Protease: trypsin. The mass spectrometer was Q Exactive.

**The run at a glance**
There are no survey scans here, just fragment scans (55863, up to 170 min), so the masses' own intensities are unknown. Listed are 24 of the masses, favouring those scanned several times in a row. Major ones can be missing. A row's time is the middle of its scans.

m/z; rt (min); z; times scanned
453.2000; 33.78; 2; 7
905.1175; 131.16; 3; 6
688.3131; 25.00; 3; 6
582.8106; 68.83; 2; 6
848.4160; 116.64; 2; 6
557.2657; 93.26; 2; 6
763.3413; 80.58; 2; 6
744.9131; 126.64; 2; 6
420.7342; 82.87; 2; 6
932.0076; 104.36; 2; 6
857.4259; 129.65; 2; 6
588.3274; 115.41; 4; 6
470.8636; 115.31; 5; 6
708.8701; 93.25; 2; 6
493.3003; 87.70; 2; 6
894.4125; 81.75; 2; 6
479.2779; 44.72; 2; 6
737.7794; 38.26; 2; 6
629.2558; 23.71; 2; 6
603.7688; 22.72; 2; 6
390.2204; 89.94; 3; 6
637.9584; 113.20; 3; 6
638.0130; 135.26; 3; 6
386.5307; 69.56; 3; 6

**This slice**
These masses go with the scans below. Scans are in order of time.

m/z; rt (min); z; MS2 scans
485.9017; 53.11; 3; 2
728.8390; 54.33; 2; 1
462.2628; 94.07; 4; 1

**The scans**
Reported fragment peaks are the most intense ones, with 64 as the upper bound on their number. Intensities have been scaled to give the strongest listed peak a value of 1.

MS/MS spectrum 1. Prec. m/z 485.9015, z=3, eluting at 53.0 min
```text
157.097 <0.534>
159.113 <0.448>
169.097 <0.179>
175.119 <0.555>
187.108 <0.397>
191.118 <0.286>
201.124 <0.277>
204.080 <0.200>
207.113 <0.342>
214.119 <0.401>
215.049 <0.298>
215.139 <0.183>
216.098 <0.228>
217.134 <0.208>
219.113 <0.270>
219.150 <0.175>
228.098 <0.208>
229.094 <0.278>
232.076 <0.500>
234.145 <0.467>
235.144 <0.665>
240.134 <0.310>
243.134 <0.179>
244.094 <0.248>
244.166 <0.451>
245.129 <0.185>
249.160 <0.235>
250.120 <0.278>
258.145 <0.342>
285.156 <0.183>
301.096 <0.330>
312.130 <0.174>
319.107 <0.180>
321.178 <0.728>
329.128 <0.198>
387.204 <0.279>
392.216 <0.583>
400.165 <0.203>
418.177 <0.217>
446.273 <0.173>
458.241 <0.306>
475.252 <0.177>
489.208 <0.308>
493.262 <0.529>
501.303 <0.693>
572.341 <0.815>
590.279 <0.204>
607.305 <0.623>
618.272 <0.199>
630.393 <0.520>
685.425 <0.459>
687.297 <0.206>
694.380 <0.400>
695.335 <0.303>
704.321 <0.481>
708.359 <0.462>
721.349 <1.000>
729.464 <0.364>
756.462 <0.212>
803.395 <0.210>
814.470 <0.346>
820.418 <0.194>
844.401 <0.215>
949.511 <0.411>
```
Best candidate: AC(+57.02)SVAFVNNTASSK
Conf.: 99%
Assigned peaks:
```text
157.097 <0.534> = ?
159.113 <0.448> = ?
169.097 <0.179> = ?
175.119 <0.555> = ?
187.108 <0.397> = ?
191.118 <0.286> = ?
201.124 <0.277> = ?
204.080 <0.200> = a_2
207.113 <0.342> = ?
214.119 <0.401> = ?
215.049 <0.298> = ?
215.139 <0.183> = ?
216.098 <0.228> = ?
217.134 <0.208> = ?
219.113 <0.270> = ?
219.150 <0.175> = ?
228.098 <0.208> = ?
229.094 <0.278> = ?
232.076 <0.500> = b_2
234.145 <0.467> = y_2
235.144 <0.665> = ?
240.134 <0.310> = internal SVA-H2O
243.134 <0.179> = ?
244.094 <0.248> = ?
244.166 <0.451> = ?
245.129 <0.185> = ?
249.160 <0.235> = ?
250.120 <0.278> = ?
258.145 <0.342> = internal SVA
285.156 <0.183> = ?
301.096 <0.330> = b_3-H2O
312.130 <0.174> = ?
319.107 <0.180> = b_3
321.178 <0.728> = y_3
329.128 <0.198> = ?
387.204 <0.279> = ?
392.216 <0.583> = y_4
400.165 <0.203> = b_4-H2O
418.177 <0.217> = b_4
446.273 <0.173> = ?
458.241 <0.306> = ?
475.252 <0.177> = y_5-H2O
489.208 <0.308> = b_5
493.262 <0.529> = y_5
501.303 <0.693> = ?
572.341 <0.815> = ?
590.279 <0.204> = y_6-NH3
607.305 <0.623> = y_6
618.272 <0.199> = b_6-H2O
630.393 <0.520> = ?
685.425 <0.459> = ?
687.297 <0.206> = ?
694.380 <0.400> = ?
695.335 <0.303> = ?
704.321 <0.481> = y_7-NH3
708.359 <0.462> = ?
721.349 <1.000> = y_7
729.464 <0.364> = ?
756.462 <0.212> = ?
803.395 <0.210> = y_8-NH3
814.470 <0.346> = ?
820.418 <0.194> = y_8
844.401 <0.215> = ?
949.511 <0.411> = ?
```

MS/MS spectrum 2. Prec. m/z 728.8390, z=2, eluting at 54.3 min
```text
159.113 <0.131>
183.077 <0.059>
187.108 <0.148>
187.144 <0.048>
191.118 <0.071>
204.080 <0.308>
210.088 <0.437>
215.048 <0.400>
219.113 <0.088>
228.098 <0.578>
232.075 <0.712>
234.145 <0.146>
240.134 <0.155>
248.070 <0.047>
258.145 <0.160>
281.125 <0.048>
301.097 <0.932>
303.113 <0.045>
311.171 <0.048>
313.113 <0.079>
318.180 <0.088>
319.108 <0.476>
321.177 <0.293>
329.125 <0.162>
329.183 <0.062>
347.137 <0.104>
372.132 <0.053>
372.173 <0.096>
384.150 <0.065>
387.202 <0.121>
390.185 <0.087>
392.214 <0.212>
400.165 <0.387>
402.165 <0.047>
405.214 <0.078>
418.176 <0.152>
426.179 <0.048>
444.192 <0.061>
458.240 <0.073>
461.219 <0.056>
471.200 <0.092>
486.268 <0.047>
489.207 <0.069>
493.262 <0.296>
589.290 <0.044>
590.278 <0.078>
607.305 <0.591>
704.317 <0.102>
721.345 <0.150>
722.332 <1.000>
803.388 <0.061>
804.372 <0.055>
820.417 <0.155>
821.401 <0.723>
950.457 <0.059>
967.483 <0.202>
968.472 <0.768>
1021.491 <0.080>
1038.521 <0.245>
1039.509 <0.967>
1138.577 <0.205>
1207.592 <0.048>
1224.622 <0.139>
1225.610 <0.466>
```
Against scan 1, the neutral mass is about 0.98 Da heavier. Shared peaks include that scan's b_2, b_3, b_4, y_2, y_3, y_4, y_5 and y_6. Moved by the same mass: that scan's y_7 to 722.332, y_8 to 821.401.
Best candidate: AC(+57.02)SVAFVN(+0.98)NTASSK
Conf.: 95%
Assigned peaks:
```text
159.113 <0.131> = internal SV-CO
183.077 <0.059> = ?
187.108 <0.148> = internal SV
187.144 <0.048> = ?
191.118 <0.071> = internal AF-CO
204.080 <0.308> = a_2
210.088 <0.437> = ?
215.048 <0.400> = ?
219.113 <0.088> = internal AF
228.098 <0.578> = ?
232.075 <0.712> = b_2
234.145 <0.146> = y_2
240.134 <0.155> = internal SVA-H2O
248.070 <0.047> = internal C(+57.02)S
258.145 <0.160> = internal SVA
281.125 <0.048> = ?
301.097 <0.932> = b_3-H2O
303.113 <0.045> = ?
311.171 <0.048> = ?
313.113 <0.079> = ?
318.180 <0.088> = internal VAF
319.108 <0.476> = b_3
321.177 <0.293> = y_3
329.125 <0.162> = ?
329.183 <0.062> = ?
347.137 <0.104> = internal C(+57.02)SV
372.132 <0.053> = ?
372.173 <0.096> = ?
384.150 <0.065> = ?
387.202 <0.121> = ?
390.185 <0.087> = ?
392.214 <0.212> = y_4
400.165 <0.387> = b_4-H2O
402.165 <0.047> = internal N(+0.98)NTA
405.214 <0.078> = internal SVAF
418.176 <0.152> = b_4
426.179 <0.048> = ?
444.192 <0.061> = ?
458.240 <0.073> = ?
461.219 <0.056> = ?
471.200 <0.092> = b_5-H2O
486.268 <0.047> = ?
489.207 <0.069> = ?
493.262 <0.296> = y_5
589.290 <0.044> = y_6-H2O
590.278 <0.078> = y_6-NH3
607.305 <0.591> = y_6
704.317 <0.102> = y_7-H2O
721.345 <0.150> = ?
722.332 <1.000> = y_7
803.388 <0.061> = y_8-H2O
804.372 <0.055> = y_8-NH3
820.417 <0.155> = ?
821.401 <0.723> = y_8
950.457 <0.059> = y_9-H2O
967.483 <0.202> = ?
968.472 <0.768> = y_9
1021.491 <0.080> = y_10-H2O
1038.521 <0.245> = ?
1039.509 <0.967> = y_10
1138.577 <0.205> = y_11
1207.592 <0.048> = y_12-H2O
1224.622 <0.139> = ?
1225.610 <0.466> = y_12
```

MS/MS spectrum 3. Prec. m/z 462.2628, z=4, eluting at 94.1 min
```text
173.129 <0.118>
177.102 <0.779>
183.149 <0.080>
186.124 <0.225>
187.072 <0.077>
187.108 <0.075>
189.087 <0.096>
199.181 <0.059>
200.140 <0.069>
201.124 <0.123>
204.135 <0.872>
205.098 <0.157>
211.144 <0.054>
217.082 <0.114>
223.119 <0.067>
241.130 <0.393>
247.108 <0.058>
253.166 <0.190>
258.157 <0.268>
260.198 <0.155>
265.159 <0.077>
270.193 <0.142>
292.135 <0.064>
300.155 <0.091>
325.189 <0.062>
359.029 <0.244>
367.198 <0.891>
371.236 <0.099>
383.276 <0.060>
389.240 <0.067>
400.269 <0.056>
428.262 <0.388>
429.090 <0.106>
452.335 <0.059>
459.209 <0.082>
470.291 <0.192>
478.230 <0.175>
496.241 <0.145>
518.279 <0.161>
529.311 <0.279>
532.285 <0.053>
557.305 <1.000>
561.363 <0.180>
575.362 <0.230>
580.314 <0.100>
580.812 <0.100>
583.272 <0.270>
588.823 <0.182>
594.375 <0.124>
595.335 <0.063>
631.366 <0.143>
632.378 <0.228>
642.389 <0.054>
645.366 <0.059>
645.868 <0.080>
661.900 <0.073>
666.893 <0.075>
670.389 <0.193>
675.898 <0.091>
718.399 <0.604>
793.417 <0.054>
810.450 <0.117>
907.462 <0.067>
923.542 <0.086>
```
Best candidate: TRLGELLRPLNSEYGK
Conf.: 90%
Assigned peaks:
```text
173.129 <0.118> = ?
177.102 <0.779> = ?
183.149 <0.080> = internal PL-CO
186.124 <0.225> = b_3 2+
187.072 <0.077> = internal GE
187.108 <0.075> = y_2-NH3
189.087 <0.096> = internal SE-CO
199.181 <0.059> = ?
200.140 <0.069> = ?
201.124 <0.123> = ?
204.135 <0.872> = y_2
205.098 <0.157> = ?
211.144 <0.054> = internal PL
217.082 <0.114> = internal SE
223.119 <0.067> = ?
241.130 <0.393> = b_2-NH3
247.108 <0.058> = ?
253.166 <0.190> = ?
258.157 <0.268> = b_2
260.198 <0.155> = ?
265.159 <0.077> = ?
270.193 <0.142> = internal RL
292.135 <0.064> = ?
300.155 <0.091> = internal LGE
325.189 <0.062> = internal PLN
359.029 <0.244> = ?
367.198 <0.891> = y_3
371.236 <0.099> = ?
383.276 <0.060> = internal LLR
389.240 <0.067> = ?
400.269 <0.056> = a_4
428.262 <0.388> = b_4
429.090 <0.106> = ?
452.335 <0.059> = ?
459.209 <0.082> = ?
470.291 <0.192> = b_8 2+
478.230 <0.175> = y_4-H2O
496.241 <0.145> = y_4
518.279 <0.161> = ?
529.311 <0.279> = a_5
532.285 <0.053> = y_9 2+
557.305 <1.000> = b_5
561.363 <0.180> = ?
575.362 <0.230> = b_10 2+
580.314 <0.100> = y_10-NH3 2+
580.812 <0.100> = y_10-NH3 2+ isotope
583.272 <0.270> = y_5
588.823 <0.182> = y_10 2+
594.375 <0.124> = ?
595.335 <0.063> = ?
631.366 <0.143> = ?
632.378 <0.228> = b_11 2+
642.389 <0.054> = ?
645.366 <0.059> = y_11 2+
645.868 <0.080> = y_11 2+ isotope
661.900 <0.073> = ?
666.893 <0.075> = b_12-H2O 2+
670.389 <0.193> = b_6
675.898 <0.091> = b_12 2+
718.399 <0.604> = ?
793.417 <0.054> = ?
810.450 <0.117> = ?
907.462 <0.067> = y_8
923.542 <0.086> = ?
```

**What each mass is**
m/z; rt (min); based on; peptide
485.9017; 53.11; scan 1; AC(+57.02)SVAFVNNTASSK
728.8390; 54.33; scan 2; AC(+57.02)SVAFVN(+0.98)NTASSK
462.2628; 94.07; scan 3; TRLGELLRPLNSEYGK